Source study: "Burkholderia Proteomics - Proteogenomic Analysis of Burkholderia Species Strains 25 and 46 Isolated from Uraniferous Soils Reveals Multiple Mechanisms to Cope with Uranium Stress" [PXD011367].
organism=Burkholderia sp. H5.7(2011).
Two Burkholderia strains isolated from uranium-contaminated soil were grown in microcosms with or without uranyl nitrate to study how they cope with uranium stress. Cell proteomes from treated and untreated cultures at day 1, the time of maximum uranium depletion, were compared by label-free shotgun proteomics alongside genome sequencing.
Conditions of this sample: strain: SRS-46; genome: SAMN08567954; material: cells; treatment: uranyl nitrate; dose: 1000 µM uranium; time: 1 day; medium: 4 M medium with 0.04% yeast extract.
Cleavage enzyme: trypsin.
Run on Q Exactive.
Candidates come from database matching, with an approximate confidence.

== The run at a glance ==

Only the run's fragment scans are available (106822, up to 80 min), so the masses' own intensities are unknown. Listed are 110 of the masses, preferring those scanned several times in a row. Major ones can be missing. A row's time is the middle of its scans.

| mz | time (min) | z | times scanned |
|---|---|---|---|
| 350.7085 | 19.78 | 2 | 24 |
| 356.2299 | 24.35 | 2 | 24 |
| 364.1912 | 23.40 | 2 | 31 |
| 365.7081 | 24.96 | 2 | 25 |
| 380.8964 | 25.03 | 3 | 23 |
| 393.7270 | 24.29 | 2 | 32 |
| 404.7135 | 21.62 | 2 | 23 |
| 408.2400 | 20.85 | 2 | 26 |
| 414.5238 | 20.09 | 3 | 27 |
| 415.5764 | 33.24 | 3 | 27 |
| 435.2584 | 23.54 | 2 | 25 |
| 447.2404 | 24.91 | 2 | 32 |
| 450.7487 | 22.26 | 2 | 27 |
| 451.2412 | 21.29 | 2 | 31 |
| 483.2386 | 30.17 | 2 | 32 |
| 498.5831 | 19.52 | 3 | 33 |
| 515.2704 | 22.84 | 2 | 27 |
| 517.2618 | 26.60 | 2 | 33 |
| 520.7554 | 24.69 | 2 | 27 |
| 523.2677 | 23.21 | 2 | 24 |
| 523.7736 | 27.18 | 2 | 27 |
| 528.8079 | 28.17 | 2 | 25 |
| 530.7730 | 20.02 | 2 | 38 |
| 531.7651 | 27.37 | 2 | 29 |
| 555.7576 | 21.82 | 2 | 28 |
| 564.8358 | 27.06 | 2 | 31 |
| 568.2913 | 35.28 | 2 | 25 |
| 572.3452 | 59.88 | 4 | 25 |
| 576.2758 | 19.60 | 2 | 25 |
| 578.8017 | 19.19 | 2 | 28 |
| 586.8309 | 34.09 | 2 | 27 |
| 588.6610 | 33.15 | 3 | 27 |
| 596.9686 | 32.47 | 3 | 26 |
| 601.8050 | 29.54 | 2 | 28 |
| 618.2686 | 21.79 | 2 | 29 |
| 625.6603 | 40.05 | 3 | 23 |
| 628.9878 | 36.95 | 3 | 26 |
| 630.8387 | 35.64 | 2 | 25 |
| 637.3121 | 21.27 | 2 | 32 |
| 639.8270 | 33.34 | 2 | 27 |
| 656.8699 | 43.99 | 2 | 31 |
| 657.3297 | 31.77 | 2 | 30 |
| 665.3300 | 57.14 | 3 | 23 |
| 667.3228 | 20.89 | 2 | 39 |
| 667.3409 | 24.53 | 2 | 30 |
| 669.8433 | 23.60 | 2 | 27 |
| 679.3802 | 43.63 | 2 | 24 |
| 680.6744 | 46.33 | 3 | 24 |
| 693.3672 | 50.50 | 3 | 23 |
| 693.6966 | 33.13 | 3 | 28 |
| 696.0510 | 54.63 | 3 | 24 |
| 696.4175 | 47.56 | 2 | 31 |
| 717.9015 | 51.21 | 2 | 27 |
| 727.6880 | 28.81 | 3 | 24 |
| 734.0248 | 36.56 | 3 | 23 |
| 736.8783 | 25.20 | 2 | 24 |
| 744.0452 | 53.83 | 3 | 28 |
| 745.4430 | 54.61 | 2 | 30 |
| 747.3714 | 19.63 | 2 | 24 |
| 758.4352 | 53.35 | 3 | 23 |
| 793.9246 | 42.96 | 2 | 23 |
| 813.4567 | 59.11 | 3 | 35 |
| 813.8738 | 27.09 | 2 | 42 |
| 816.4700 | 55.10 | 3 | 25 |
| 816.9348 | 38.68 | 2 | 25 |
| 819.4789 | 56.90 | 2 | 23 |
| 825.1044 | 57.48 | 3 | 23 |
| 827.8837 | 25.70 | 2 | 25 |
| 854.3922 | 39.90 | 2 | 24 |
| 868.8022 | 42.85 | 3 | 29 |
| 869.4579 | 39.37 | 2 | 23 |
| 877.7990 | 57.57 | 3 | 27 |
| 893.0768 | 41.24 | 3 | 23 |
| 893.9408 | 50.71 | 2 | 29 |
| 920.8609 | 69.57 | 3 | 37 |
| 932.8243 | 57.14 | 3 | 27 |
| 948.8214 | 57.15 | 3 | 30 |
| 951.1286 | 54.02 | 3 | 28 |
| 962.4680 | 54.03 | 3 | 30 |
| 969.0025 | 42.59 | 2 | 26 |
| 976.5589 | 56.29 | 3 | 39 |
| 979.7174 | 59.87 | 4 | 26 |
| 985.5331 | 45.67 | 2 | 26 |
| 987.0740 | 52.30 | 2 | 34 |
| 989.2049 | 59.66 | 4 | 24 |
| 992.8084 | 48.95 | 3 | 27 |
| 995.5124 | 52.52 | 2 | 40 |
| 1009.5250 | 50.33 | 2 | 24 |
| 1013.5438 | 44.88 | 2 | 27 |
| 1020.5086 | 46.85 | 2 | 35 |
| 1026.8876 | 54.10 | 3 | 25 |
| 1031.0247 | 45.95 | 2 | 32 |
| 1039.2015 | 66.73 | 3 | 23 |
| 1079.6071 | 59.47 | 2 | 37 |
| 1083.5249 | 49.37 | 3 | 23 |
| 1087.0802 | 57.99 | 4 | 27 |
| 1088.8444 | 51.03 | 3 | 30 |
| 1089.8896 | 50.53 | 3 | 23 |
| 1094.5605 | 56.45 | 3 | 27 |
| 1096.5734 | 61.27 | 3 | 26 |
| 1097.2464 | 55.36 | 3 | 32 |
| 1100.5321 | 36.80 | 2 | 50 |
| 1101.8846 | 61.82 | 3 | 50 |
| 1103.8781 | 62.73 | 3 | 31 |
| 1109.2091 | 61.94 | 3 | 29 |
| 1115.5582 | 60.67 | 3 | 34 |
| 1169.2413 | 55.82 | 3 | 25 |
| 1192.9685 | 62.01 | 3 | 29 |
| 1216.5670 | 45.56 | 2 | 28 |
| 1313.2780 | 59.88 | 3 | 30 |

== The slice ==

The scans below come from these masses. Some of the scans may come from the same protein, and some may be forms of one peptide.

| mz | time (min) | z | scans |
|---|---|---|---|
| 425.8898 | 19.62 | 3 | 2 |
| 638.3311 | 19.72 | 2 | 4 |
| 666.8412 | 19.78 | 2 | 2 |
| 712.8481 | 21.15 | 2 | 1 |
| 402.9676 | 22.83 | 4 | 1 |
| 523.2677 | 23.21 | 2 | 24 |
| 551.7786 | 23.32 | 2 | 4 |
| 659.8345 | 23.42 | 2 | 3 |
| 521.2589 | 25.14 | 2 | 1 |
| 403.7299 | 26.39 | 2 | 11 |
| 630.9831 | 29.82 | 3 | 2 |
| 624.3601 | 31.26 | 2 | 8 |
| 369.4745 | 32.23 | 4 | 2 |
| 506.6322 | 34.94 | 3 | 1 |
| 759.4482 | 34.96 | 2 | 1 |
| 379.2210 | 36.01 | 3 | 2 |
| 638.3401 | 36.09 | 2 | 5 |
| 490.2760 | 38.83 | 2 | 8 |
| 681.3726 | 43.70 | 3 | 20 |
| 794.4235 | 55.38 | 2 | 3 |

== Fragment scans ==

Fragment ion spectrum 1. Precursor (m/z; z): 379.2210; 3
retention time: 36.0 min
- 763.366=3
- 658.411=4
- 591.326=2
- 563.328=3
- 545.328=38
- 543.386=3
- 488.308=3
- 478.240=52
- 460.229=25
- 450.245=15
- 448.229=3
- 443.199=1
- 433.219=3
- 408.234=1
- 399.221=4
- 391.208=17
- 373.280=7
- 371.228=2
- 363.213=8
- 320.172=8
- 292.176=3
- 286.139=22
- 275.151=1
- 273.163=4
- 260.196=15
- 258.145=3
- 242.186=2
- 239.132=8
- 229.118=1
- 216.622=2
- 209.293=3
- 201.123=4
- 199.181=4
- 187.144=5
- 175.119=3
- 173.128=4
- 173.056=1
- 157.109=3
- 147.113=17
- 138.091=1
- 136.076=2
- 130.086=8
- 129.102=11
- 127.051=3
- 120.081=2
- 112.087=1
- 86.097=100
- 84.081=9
Ions assigned: 147.113: y1+, 260.196: y2+, 373.280: y3+, 187.144: y3++, 488.308: y4+, 545.328: y5+, 658.411: y6+, 320.172: b2+, 391.208: b3+, 478.240: b4+, 591.326: b5+, 763.366: b7+, 129.102: y1-H2O+, 130.086: y1-NH3+, 242.186: y2-H2O+, 460.229: b4-H2O+, 292.176: a2+, 363.213: a3+, 450.245: a4+, 563.328: a5+, 173.056: internal GD, 173.128: internal SI-CO, 201.123: internal SI, 229.118: internal DI, 258.145: internal SIG, 286.139: internal IGD, 399.221: internal IGDI, 84.081: imm K-NH3, 86.097: imm L/I, 112.087: imm R-NH3, 136.076: imm Y
Putative peptide: RYASIGDIIK (high)

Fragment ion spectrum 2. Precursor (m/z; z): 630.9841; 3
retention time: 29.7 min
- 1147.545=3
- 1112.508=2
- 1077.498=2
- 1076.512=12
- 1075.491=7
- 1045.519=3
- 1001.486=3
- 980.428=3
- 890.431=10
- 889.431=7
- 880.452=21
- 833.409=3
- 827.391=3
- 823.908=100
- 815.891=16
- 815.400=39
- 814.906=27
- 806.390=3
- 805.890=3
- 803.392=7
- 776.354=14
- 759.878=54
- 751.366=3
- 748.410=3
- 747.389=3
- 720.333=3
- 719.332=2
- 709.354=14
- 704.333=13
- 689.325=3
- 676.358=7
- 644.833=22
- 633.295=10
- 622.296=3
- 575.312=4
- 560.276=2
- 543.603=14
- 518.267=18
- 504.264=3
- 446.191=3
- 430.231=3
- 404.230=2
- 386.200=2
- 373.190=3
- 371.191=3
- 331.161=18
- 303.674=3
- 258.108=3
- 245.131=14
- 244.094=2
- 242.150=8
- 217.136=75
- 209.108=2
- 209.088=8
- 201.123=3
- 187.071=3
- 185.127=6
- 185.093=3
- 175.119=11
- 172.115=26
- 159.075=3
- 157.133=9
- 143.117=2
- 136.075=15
Ions assigned: 175.119: y1+, 518.267: y5+, 633.295: y6+, 704.333: y7+, 803.392: y8+, 1045.519: y10+, 644.833: y12++, 709.354: y13++, 759.878: y14++, 823.908: y15++, 880.452: y16++, 245.131: b2+, 373.190: b3+, 751.366: y14-NH3++, 814.906: y15-H2O++, 815.400: y15-NH3++, 217.136: a2+, 159.075: internal TG, 187.071: internal AD, 242.150: internal IQ, 446.191: internal QTES
Putative peptide: MIQTESRLEVADNTGAR (high)

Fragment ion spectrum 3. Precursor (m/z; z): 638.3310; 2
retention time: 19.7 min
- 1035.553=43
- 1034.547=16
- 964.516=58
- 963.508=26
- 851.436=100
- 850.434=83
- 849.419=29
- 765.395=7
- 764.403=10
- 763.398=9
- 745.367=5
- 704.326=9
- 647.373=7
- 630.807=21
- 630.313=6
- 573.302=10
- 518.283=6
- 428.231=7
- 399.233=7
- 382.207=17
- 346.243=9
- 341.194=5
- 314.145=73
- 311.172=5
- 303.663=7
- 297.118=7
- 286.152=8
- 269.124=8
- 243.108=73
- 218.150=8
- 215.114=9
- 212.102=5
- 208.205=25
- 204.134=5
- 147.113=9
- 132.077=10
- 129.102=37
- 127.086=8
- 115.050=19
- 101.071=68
Ions assigned: 147.113: y1+, 218.150: y2+, 346.243: y3+, 647.373: y6+, 115.050: b2+, 243.108: b3+, 314.145: b4+, 129.102: y1-H2O+, 745.367: y7-NH3+, 297.118: b4-NH3+, 215.114: a3+, 286.152: a4+, 101.071: imm Q
Putative peptide: GGQAISDTAEKAK (high)

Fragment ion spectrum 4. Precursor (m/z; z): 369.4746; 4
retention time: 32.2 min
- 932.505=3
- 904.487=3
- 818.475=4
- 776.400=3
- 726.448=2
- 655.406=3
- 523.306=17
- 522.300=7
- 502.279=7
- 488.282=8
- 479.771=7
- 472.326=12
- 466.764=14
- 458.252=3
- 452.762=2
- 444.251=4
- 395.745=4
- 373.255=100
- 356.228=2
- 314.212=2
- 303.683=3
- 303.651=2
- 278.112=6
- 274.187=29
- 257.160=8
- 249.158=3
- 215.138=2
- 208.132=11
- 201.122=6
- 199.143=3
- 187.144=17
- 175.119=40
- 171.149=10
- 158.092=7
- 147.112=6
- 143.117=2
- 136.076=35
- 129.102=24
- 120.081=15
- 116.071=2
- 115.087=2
Ions assigned: 175.119: y1+, 274.187: y2+, 373.255: y3+, 472.326: y4+, 655.406: b6+, 818.475: b7+, 466.764: b8++, 502.279: b9++, 158.092: y1-NH3+, 257.160: y2-NH3+, 356.228: y3-NH3+, 458.252: b8-NH3++, 171.149: internal VV-CO, 199.143: internal VV, 278.112: internal YN, 136.076: imm Y
Putative peptide: VKKGEIYNAVVVR (high)

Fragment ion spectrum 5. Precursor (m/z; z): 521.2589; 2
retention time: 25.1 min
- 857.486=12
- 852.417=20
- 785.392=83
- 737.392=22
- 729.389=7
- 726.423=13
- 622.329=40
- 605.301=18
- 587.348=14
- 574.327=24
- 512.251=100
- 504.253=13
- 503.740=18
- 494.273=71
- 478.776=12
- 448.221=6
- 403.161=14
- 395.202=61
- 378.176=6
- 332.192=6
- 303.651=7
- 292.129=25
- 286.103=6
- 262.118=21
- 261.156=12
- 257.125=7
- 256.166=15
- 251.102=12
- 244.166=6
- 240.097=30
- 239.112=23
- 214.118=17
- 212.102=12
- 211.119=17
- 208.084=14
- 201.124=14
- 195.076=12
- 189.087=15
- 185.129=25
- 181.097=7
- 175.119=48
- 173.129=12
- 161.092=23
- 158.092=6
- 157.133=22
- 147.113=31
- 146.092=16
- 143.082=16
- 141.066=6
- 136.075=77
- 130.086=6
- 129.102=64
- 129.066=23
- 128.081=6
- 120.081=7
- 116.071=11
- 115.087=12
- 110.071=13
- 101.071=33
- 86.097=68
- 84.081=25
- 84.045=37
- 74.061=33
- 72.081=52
Ions assigned: 175.119: y1+, 395.202: y3+, 494.273: y4+, 622.329: y5+, 785.392: y6+, 257.125: b2+, 158.092: y1-NH3+, 378.176: y3-NH3+, 605.301: y5-NH3+, 239.112: b2-H2O+, 240.097: b2-NH3+, 403.161: b3-NH3+, 101.071: a1+, 512.251: parent-H2O++, 292.129: internal QY, 448.221: internal YQVG, 72.081: imm V, 84.045: imm Q-NH3, 136.075: imm Y
Putative peptide: QQYQVGYR (high)

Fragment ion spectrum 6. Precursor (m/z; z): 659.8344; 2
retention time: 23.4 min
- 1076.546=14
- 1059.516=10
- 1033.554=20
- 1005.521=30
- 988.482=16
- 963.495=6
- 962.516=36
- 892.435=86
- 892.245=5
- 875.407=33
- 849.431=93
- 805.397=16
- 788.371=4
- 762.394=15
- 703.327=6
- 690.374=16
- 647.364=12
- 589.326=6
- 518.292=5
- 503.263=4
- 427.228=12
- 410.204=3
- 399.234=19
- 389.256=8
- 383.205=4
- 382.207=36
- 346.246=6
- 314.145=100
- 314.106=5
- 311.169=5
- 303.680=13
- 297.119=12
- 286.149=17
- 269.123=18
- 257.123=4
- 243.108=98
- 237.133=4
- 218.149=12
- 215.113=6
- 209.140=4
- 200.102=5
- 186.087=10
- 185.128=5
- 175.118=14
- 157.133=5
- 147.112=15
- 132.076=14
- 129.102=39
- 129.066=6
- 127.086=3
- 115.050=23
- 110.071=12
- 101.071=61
Against scan 3, this peptide measures about 43.01 Da heavier. Shared peaks include scan 3's b2+, b3+, b4+, y1+ and y2+. Moved by the same mass: scan 3's y6+ to 690.374.
Ions assigned: 147.112: y1+, 218.149: y2+, 518.292: y4+, 589.326: y5+, 690.374: y6+, 805.397: y7+, 892.435: y8+, 1005.521: y9+, 503.263: y9++, 1076.546: y10+, 115.050: b2+, 243.108: b3+, 314.145: b4+, 427.228: b5+, 129.102: y1-H2O+, 788.371: y7-NH3+, 875.407: y8-NH3+, 297.119: b4-NH3+, 410.204: b5-NH3+, 215.113: a3+, 286.149: a4+, 399.234: a5+, 157.133: internal AI-CO, 185.128: internal AI, 186.087: internal GQ, 200.102: internal QA, 257.123: internal GQA, 101.071: imm Q
Putative peptide: GGQAISDTAEK[+43.0058]AK (fairly high)

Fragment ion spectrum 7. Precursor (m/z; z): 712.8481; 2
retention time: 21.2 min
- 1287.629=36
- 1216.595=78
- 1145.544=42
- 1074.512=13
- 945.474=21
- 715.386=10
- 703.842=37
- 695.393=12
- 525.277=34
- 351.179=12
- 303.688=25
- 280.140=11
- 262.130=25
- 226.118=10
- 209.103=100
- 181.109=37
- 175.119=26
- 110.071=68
Ions assigned: 175.119: y1+, 715.386: y7+, 945.474: y9+, 1074.512: y10+, 1145.544: y11+, 1216.595: y12+, 1287.629: y13+, 209.103: b2+, 280.140: b3+, 351.179: b4+, 262.130: b3-H2O+, 181.109: a2+, 703.842: parent-H2O++, 110.071: imm H
Putative peptide: HAAAETEAQAAAQR (high)

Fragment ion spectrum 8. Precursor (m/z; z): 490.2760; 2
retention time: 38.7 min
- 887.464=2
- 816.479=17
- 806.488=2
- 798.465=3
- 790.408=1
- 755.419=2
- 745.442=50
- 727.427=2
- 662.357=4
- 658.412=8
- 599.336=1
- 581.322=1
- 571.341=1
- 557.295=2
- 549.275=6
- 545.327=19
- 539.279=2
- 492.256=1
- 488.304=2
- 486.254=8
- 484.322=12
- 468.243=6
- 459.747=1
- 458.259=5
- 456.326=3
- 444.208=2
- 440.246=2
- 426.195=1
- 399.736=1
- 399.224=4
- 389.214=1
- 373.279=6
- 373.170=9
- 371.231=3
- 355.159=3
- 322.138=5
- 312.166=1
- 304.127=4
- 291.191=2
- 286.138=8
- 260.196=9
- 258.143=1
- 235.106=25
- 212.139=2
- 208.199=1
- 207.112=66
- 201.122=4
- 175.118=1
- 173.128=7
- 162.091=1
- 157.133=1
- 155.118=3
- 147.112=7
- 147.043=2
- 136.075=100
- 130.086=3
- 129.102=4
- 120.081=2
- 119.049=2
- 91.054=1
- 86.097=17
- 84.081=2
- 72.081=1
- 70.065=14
Relative to scan 1, the neutral mass is about 156.10 Da lighter. The peaks in common include that scan's y1+, y2+, y3+, y4+, y5+ and y6+. Moved by the same mass: that scan's b3+ to 235.106 (b2+ here), b4+ to 322.138 (b3+ here).
Ions assigned: 147.112: y1+, 260.196: y2+, 373.279: y3+, 488.304: y4+, 545.327: y5+, 658.412: y6+, 745.442: y7+, 816.479: y8+, 235.106: b2+, 322.138: b3+, 129.102: y1-H2O+, 130.086: y1-NH3+, 727.427: y7-H2O+, 798.465: y8-H2O+, 399.736: y8-H2O++, 304.127: b3-H2O+, 207.112: a2+, 173.128: internal SI-CO, 201.122: internal SI, 258.143: internal SIG, 286.138: internal IGD, 373.170: internal SIGD, 399.224: internal IGDI, 84.081: imm K-NH3, 86.097: imm L/I, 136.075: imm Y
Putative peptide: YASIGDIIK (high)
Probable second peptide in the scan: RLTIPPQLGYGPR [z=3] - 175.118: y1+, 484.322: b4+, 492.256: y4+, 549.275: y5+, 662.357: y6+, 806.488: b7+, 887.464: y8+

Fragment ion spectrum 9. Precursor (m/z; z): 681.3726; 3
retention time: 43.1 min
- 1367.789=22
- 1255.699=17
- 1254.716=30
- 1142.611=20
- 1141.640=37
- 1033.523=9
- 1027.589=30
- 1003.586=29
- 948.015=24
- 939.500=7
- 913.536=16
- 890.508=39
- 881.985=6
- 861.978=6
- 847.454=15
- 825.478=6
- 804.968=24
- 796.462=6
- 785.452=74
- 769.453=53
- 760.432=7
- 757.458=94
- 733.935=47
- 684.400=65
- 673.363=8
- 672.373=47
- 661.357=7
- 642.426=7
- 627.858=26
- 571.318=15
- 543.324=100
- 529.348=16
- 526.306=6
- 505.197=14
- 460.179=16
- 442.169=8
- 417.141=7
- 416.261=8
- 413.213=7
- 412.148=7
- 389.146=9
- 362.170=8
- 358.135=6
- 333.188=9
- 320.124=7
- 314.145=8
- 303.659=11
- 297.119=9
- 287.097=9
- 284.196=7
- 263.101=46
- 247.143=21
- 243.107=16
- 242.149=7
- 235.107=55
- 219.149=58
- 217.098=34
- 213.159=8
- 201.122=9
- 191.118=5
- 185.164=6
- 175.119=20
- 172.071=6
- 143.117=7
Ions assigned: 175.119: y1+, 333.188: y3+, 543.324: y5+, 672.373: y6+, 785.452: y7+, 913.536: y8+, 1027.589: y9+, 1141.640: y10+, 571.318: y10++, 1254.716: y11+, 627.858: y11++, 1367.789: y12+, 684.400: y12++, 733.935: y13++, 769.453: y14++, 804.968: y15++, 890.508: y17++, 948.015: y18++, 263.101: b2+, 320.124: b3+, 505.197: b5+, 526.306: y5-NH3+, 796.462: y15-NH3++, 881.985: y17-NH3++, 939.500: y18-NH3++, 417.141: b4-NH3+, 235.107: a2+, 172.071: internal GN, 185.164: internal VL-CO, 213.159: internal VL, 242.149: internal AAV, 243.107: internal GNA, 284.196: internal AVL, 287.097: internal DGN, 314.145: internal GNAA, 358.135: internal DGNA
Putative peptide: FDGNAAVLLNNKLEPIGTR (high)

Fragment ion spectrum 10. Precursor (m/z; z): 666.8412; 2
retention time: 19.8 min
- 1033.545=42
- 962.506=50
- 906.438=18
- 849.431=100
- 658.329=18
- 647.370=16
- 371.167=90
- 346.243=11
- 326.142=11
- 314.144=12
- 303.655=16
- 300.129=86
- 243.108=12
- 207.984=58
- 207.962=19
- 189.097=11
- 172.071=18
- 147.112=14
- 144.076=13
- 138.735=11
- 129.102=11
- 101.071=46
Compared with scan 3, the neutral mass is about 57.02 Da heavier. The peaks in common include that scan's y1+, y3+ and y6+. Shifted by that mass: that scan's b2+ to 172.071, b3+ to 300.129, b4+ to 371.167.
Ions assigned: 147.112: y1+, 346.243: y3+, 647.370: y6+, 849.431: y8+, 962.506: y9+, 1033.545: y10+, 172.071: b2+, 300.129: b3+, 371.167: b4+, 129.102: y1-H2O+, 144.076: a2+, 658.329: parent-NH3++, 101.071: imm Q
Putative peptide: [+57.0215]-GGQAISDTAEKAK (medium)

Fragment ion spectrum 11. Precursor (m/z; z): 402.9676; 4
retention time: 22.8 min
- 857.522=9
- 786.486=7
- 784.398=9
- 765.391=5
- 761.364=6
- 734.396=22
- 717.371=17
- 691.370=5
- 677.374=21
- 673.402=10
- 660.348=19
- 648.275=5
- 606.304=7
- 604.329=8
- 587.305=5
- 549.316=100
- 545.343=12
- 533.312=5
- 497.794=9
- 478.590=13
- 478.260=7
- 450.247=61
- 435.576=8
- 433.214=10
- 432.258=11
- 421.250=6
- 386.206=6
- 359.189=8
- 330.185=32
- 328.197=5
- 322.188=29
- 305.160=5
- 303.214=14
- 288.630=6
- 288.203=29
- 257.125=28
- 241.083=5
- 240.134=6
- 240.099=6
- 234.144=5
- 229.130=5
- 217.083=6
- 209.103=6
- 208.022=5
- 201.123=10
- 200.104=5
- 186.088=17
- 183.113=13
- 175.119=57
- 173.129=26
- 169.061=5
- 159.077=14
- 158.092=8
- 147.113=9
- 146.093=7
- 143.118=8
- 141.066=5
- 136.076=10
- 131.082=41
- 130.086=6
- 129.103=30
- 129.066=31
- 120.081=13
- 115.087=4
Ions assigned: 175.119: y1+, 303.214: y2+, 432.258: y3+, 545.343: y4+, 673.402: y5+, 786.486: y6+, 857.522: y7+, 497.794: y8++, 533.312: y9++, 159.077: b2+, 158.092: y1-NH3+, 328.197: y5-H2O++, 141.066: b2-H2O+, 131.082: a2+
Putative peptide: SAQEQAHALQIEKR (high)
Probable second peptide in the scan: AGQVQFR [z=2] - 129.066: b2+, 257.125: b3+, 322.188: y2+, 450.247: y3+, 549.316: y4+, 677.374: y5+, 734.396: y6+

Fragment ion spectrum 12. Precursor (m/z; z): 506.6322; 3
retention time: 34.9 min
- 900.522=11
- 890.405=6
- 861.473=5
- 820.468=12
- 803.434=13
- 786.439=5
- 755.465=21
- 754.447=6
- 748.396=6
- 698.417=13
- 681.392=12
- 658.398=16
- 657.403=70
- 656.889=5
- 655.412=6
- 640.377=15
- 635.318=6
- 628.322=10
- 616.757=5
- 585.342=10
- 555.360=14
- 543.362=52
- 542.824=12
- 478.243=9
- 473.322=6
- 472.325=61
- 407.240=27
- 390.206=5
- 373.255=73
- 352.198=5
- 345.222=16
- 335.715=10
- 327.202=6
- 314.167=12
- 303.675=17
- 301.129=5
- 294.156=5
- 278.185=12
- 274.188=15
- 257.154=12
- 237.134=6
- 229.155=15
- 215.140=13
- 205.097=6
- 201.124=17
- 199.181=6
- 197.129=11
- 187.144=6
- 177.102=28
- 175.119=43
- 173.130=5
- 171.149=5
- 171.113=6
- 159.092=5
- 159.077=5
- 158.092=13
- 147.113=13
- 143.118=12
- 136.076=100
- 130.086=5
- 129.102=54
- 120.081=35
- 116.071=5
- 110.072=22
Ions assigned: 175.119: y1+, 274.188: y2+, 373.255: y3+, 472.325: y4+, 543.362: y5+, 657.403: y6+, 820.468: y7+, 585.342: b5+, 698.417: b6+, 861.473: b7+, 158.092: y1-NH3+, 640.377: y6-NH3+, 803.434: y7-NH3+, 681.392: b6-NH3+, 143.118: internal AV-CO, 171.113: internal AV, 136.076: imm Y
Putative peptide: VKK[+43.0058]GEIYNAVVVR (low) / VK[+43.0058]KGEIYNAVVVR (very low) / [+43.0058]-VKKGEIYNAVVVR (very low)
The peaks do not settle the modification site.

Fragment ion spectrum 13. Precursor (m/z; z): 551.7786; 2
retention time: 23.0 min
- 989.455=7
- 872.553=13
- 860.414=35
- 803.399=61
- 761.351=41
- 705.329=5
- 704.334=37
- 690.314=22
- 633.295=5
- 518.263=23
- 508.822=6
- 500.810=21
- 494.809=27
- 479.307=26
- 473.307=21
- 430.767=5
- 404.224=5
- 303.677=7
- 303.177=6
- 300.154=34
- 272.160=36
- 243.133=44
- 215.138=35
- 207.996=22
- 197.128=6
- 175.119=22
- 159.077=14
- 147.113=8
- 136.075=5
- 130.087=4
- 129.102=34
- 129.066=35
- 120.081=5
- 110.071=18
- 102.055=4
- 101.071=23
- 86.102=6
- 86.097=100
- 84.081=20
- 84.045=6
Ions assigned: 175.119: y1+, 303.177: y3+, 404.224: y4+, 518.263: y5+, 690.314: y6+, 761.351: y7+, 860.414: y8+, 989.455: y9+, 243.133: b2+, 215.138: a2+, 300.154: internal EVA, 84.045: imm E-H2O, 86.097: imm L/I, 102.055: imm E
Putative peptide: LEVAD[+57.0215]NTGAR (medium) / LE[+57.0215]VADNTGAR (very low)
The peaks do not settle the modification site.

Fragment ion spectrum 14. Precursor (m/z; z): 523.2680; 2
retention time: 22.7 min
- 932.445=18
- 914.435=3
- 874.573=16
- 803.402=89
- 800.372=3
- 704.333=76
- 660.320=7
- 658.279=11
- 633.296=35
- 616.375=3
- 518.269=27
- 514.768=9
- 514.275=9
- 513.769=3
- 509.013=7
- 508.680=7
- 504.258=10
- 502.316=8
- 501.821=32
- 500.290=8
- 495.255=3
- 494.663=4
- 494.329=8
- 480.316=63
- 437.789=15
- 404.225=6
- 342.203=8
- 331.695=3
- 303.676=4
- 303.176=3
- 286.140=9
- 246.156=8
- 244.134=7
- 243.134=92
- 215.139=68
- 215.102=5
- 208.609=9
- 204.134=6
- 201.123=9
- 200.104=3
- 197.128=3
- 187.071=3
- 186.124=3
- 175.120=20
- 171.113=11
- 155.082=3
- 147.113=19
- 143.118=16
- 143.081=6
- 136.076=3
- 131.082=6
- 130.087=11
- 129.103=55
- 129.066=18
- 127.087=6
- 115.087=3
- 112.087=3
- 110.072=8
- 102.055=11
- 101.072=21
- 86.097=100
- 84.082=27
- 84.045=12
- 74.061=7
Relative to scan 2, the neutral mass is about 845.41 Da lighter. Recurring here: scan 2's y1+, y5+, y6+, y7+ and y8+.
Ions assigned: 175.120: y1+, 246.156: y2+, 303.176: y3+, 404.225: y4+, 518.269: y5+, 633.296: y6+, 704.333: y7+, 803.402: y8+, 932.445: y9+, 243.134: b2+, 342.203: b3+, 800.372: b8+, 914.435: y9-H2O+, 215.139: a2+, 101.072: internal GA-CO, 129.066: internal GA, 143.118: internal VA-CO, 171.113: internal VA, 187.071: internal AD, 286.140: internal VAD, 74.061: imm T, 84.045: imm E-H2O, 86.097: imm L/I, 102.055: imm E, 112.087: imm R-NH3
Putative peptide: LEVADNTGAR (high)

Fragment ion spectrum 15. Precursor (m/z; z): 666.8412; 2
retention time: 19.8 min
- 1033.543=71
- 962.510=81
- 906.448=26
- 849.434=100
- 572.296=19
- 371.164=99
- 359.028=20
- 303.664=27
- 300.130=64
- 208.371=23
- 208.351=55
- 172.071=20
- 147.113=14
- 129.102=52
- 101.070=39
Ions assigned: 147.113: y1+, 849.434: y8+, 962.510: y9+, 1033.543: y10+, 172.071: b2+, 300.130: b3+, 371.164: b4+, 129.102: y1-H2O+, 572.296: y11-H2O++, 101.070: imm Q
Putative peptide: [+57.0215]-GGQAISDTAEKAK (low)

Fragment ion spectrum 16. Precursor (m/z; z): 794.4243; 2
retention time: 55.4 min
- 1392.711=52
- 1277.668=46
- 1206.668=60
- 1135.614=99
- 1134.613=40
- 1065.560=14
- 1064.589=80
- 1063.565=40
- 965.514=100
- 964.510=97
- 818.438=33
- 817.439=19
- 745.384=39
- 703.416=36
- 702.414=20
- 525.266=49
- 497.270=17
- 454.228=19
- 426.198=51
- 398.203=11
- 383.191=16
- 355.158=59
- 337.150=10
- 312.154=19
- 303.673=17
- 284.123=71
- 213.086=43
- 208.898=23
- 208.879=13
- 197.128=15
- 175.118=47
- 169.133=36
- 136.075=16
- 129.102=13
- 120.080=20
Ions assigned: 175.118: y1+, 702.414: y6+, 817.439: y7+, 964.510: y8+, 1134.613: y10+, 197.128: b2+, 312.154: b3+, 383.191: b4+, 454.228: b5+, 525.266: b6+, 169.133: a2+, 497.270: a6+, 284.123: internal PDA, 355.158: internal PDAA, 426.198: internal PDAAA, 120.080: imm F, 965.514: y8+ isotope
Putative peptide: VPDAAAVFDALLTER (high)

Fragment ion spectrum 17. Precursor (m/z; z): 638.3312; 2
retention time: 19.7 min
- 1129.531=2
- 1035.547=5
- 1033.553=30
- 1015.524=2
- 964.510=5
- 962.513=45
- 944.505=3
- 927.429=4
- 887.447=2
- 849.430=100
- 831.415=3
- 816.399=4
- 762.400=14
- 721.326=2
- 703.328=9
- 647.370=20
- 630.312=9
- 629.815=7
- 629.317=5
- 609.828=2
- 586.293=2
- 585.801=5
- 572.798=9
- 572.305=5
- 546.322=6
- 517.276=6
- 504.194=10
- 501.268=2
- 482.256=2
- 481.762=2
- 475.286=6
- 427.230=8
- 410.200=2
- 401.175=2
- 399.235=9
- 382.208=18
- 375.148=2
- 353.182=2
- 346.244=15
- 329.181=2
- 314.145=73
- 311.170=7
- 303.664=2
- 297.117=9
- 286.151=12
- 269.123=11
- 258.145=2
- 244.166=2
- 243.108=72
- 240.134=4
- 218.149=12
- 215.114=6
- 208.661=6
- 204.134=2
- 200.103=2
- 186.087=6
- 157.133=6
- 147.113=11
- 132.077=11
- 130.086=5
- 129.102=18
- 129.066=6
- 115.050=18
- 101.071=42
Same precursor as scan 3 and at about the same time. Shared peaks include scan 3's b2+, b3+, b4+, y1+, y2+, y3+ and y6+.
Ions assigned: 147.113: y1+, 218.149: y2+, 346.244: y3+, 475.286: y4+, 546.322: y5+, 647.370: y6+, 762.400: y7+, 849.430: y8+, 962.513: y9+, 481.762: y9++, 1033.553: y10+, 517.276: y10++, 609.828: y12++, 115.050: b2+, 243.108: b3+, 314.145: b4+, 427.230: b5+, 1129.531: b12+, 129.102: y1-H2O+, 130.086: y1-NH3+, 831.415: y8-H2O+, 944.505: y9-H2O+, 572.305: y11-H2O++, 572.798: y11-NH3++, 297.117: b4-NH3+, 410.200: b5-NH3+, 215.114: a3+, 286.151: a4+, 399.235: a5+, 629.317: parent-H2O++, 629.815: parent-NH3++, 186.087: internal GQ, 200.103: internal QA, 240.134: internal EK-H2O, 258.145: internal EK, 311.170: internal AEK-H2O, 329.181: internal AEK, 375.148: internal SDTA, 101.071: imm Q, 630.312: parent-NH3++ isotope
Putative peptide: GGQAISDTAEKAK (high)

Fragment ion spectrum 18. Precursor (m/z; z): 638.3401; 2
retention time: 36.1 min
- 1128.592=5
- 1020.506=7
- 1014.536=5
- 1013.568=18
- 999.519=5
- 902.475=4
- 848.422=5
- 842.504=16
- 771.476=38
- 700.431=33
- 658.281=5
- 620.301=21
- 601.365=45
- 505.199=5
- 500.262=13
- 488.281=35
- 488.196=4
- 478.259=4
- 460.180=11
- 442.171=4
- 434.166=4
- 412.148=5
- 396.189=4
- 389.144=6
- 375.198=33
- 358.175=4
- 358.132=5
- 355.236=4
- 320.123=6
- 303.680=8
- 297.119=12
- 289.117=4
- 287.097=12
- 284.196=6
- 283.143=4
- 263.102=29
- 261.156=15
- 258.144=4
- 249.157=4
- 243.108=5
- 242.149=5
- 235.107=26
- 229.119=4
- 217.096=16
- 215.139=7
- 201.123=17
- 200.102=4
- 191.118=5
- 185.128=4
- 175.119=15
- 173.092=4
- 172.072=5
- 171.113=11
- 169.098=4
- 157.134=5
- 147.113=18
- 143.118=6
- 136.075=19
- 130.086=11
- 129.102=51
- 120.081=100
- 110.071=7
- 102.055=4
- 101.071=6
Relative to scan 9, this peptide measures about 766.43 Da lighter. The peaks in common include that scan's b2+, b3+ and b5+. Moved by the same mass: scan 9's y9+ to 261.156 (y2+ here), y11+ to 488.281 (y4+ here), y12+ to 601.365 (y5+ here).
Ions assigned: 147.113: y1+, 261.156: y2+, 375.198: y3+, 488.281: y4+, 601.365: y5+, 700.431: y6+, 771.476: y7+, 842.504: y8+, 1013.568: y10+, 1128.592: y11+, 263.102: b2+, 320.123: b3+, 434.166: b4+, 505.199: b5+, 129.102: y1-H2O+, 130.086: y1-NH3+, 358.175: y3-NH3+, 658.281: b7-NH3+, 235.107: a2+, 143.118: internal AV-CO, 171.113: internal AV, 172.072: internal GN, 242.149: internal AAV, 243.108: internal GNA, 284.196: internal AVL, 287.097: internal DGN, 355.236: internal AAVL, 358.132: internal DGNA, 120.081: imm F
Putative peptide: FDGNAAVLLNNK (high)

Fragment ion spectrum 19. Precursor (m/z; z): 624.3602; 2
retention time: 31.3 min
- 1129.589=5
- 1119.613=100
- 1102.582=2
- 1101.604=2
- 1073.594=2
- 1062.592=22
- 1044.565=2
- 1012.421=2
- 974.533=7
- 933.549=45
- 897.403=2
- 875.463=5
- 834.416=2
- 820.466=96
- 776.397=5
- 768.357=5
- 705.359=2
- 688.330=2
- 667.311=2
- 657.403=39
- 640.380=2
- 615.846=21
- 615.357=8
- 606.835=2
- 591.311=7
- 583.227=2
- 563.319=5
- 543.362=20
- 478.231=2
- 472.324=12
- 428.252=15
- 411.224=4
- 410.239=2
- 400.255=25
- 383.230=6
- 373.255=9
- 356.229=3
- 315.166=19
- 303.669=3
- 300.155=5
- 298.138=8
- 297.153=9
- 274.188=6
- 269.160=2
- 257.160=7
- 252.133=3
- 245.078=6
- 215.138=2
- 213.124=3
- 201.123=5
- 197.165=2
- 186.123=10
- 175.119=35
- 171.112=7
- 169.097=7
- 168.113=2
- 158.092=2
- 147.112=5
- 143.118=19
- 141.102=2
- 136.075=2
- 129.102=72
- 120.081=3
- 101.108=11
Relative to scan 4, this peptide measures about 227.16 Da lighter. Recurring here: scan 4's y1+, y2+, y3+ and y4+. Shifted by that mass: that scan's b6+ to 428.252 (b4+ here), b7+ to 591.311 (b5+ here).
Ions assigned: 175.119: y1+, 274.188: y2+, 373.255: y3+, 472.324: y4+, 543.362: y5+, 657.403: y6+, 820.466: y7+, 933.549: y8+, 1062.592: y9+, 1119.613: y10+, 186.123: b2+, 315.166: b3+, 428.252: b4+, 591.311: b5+, 705.359: b6+, 776.397: b7+, 875.463: b8+, 974.533: b9+, 1073.594: b10+, 158.092: y1-NH3+, 257.160: y2-NH3+, 356.229: y3-NH3+, 640.380: y6-NH3+, 1101.604: y10-H2O+, 1102.582: y10-NH3+, 168.113: b2-H2O+, 169.097: b2-NH3+, 297.153: b3-H2O+, 298.138: b3-NH3+, 410.239: b4-H2O+, 411.224: b4-NH3+, 688.330: b6-NH3+, 101.108: a1+, 400.255: a4+, 563.319: a5+, 615.357: parent-H2O++, 615.846: parent-NH3++, 143.118: internal AV-CO, 171.112: internal AV, 300.155: internal GEI, 136.075: imm Y
Putative peptide: KGEIYNAVVVR (high)

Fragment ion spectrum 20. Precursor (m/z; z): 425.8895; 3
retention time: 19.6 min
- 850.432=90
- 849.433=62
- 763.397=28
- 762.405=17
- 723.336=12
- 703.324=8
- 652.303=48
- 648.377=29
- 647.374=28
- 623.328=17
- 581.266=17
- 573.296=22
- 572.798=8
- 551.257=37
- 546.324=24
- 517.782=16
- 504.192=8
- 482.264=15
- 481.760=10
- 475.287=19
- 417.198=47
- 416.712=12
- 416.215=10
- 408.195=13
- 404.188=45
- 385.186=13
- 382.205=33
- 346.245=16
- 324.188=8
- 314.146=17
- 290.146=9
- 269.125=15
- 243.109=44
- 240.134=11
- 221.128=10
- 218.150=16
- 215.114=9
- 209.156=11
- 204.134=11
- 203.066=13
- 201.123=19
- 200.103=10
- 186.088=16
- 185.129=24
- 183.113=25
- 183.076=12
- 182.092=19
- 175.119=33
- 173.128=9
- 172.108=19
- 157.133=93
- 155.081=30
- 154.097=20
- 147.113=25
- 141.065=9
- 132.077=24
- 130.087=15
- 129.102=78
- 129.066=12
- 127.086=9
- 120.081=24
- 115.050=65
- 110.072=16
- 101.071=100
The same neutral mass as scan 3, in a different charge state and at about the same time. The peaks in common include scan 3's b2+, b3+, b4+, y1+, y2+, y3+ and y6+.
Ions assigned: 147.113: y1+, 218.150: y2+, 346.245: y3+, 475.287: y4+, 546.324: y5+, 647.374: y6+, 324.188: y6++, 762.405: y7+, 849.433: y8+, 481.760: y9++, 115.050: b2+, 243.109: b3+, 314.146: b4+, 129.102: y1-H2O+, 130.087: y1-NH3+, 201.123: y2-NH3+, 416.215: y8-H2O++, 572.798: y11-NH3++, 215.114: a3+, 417.198: internal ISDT, 101.071: imm Q
Putative peptide: GGQAISDTAEKAK (high)

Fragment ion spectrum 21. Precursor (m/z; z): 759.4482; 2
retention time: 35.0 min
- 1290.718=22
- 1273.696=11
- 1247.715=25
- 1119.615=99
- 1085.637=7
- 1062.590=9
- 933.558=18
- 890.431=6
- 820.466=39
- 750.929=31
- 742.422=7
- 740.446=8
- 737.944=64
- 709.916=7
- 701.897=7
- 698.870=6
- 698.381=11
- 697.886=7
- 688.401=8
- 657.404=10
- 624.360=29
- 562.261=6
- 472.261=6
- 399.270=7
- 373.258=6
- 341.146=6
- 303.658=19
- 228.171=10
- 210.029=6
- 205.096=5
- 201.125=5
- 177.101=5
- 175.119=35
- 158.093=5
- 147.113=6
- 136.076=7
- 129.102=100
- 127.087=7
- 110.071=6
Ions assigned: 175.119: y1+, 373.258: y3+, 657.404: y6+, 820.466: y7+, 933.558: y8+, 1062.590: y9+, 1119.615: y10+, 1290.718: y11+, 709.916: y12++, 228.171: b2+, 399.270: b3+, 158.093: y1-NH3+, 1273.696: y11-NH3+, 750.929: parent-NH3++, 136.076: imm Y
Putative peptide: VKK[+43.0058]GEIYNAVVVR (very low) / [+43.0058]-VKKGEIYNAVVVR (very low) / VK[+43.0058]KGEIYNAVVVR (very low)
The peaks do not settle the modification site.

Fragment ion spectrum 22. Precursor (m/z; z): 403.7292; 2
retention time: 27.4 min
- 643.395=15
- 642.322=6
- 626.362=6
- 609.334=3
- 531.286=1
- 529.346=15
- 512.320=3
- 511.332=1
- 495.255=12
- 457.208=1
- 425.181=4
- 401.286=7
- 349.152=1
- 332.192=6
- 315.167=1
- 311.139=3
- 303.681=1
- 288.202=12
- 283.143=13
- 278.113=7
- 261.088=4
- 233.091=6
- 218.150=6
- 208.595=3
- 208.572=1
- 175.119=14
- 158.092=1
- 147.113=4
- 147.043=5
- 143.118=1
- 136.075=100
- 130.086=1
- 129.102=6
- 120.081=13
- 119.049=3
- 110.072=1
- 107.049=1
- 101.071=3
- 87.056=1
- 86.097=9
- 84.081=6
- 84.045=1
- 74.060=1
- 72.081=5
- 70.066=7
Ions assigned: -
Putative peptide: unassigned

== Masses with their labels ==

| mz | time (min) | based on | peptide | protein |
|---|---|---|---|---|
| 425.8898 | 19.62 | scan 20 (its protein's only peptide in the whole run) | GGQAISDTAEKAK | Entericidin A/B (A0A117VVW9) (rests on one peptide) |
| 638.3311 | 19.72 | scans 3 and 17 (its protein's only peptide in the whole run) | GGQAISDTAEKAK | Entericidin A/B (A0A117VVW9) (rests on one peptide) |
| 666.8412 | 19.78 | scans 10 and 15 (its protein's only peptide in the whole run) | [+57.0215]-GGQAISDTAEKAK (uncertain) | Entericidin A/B (A0A117VVW9), if the peptide is right (rests on one peptide) |
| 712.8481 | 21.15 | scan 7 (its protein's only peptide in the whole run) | HAAAETEAQAAAQR | Phage tail protein (A0AAQ0FR50) (rests on one peptide) |
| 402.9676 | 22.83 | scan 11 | SAQEQAHALQIEKR | DUF2968 domain-containing protein (A0A1R1J4S8) |
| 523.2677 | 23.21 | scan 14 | LEVADNTGAR | rplN |
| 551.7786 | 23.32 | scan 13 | LEVAD[+57.0215]NTGAR (uncertain) | rplN, if the peptide is right |
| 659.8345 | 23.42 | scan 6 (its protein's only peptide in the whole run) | GGQAISDTAEK[+43.0058]AK | Entericidin A/B (A0A117VVW9) (rests on one peptide) |
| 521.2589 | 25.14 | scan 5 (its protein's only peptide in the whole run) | QQYQVGYR | Lipid A deacylase (A0AA88Z7M2) (rests on one peptide) |
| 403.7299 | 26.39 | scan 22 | no label | - |
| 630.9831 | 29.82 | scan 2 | MIQTESRLEVADNTGAR | rplN |
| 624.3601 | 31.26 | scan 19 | KGEIYNAVVVR | rplN |
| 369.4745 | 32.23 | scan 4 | VKKGEIYNAVVVR | rplN |
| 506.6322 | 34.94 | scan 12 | VKK[+43.0058]GEIYNAVVVR (site uncertain) | rplN |
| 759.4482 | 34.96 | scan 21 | VKK[+43.0058]GEIYNAVVVR (site uncertain) | rplN |
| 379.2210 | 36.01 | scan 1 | RYASIGDIIK | rplN |
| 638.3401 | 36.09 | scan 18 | FDGNAAVLLNNK | rplN |
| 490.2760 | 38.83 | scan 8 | YASIGDIIK | rplN |
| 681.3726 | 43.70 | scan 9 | FDGNAAVLLNNKLEPIGTR | rplN |
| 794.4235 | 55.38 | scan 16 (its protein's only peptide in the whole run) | VPDAAAVFDALLTER | hisC2 (rests on one peptide) |

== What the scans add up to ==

- Scans 1, 2, 4, 8, 9, 12, 14, 18, 19 and 21: 8 peptides of Large ribosomal subunit protein uL14 (rplN, A0A105F5L0, Burkholderia ubonensis). These scans cover residues 1-17, 31-40, 52-64 and 79-97 of its 122 residues. Scan 13 may belong here too.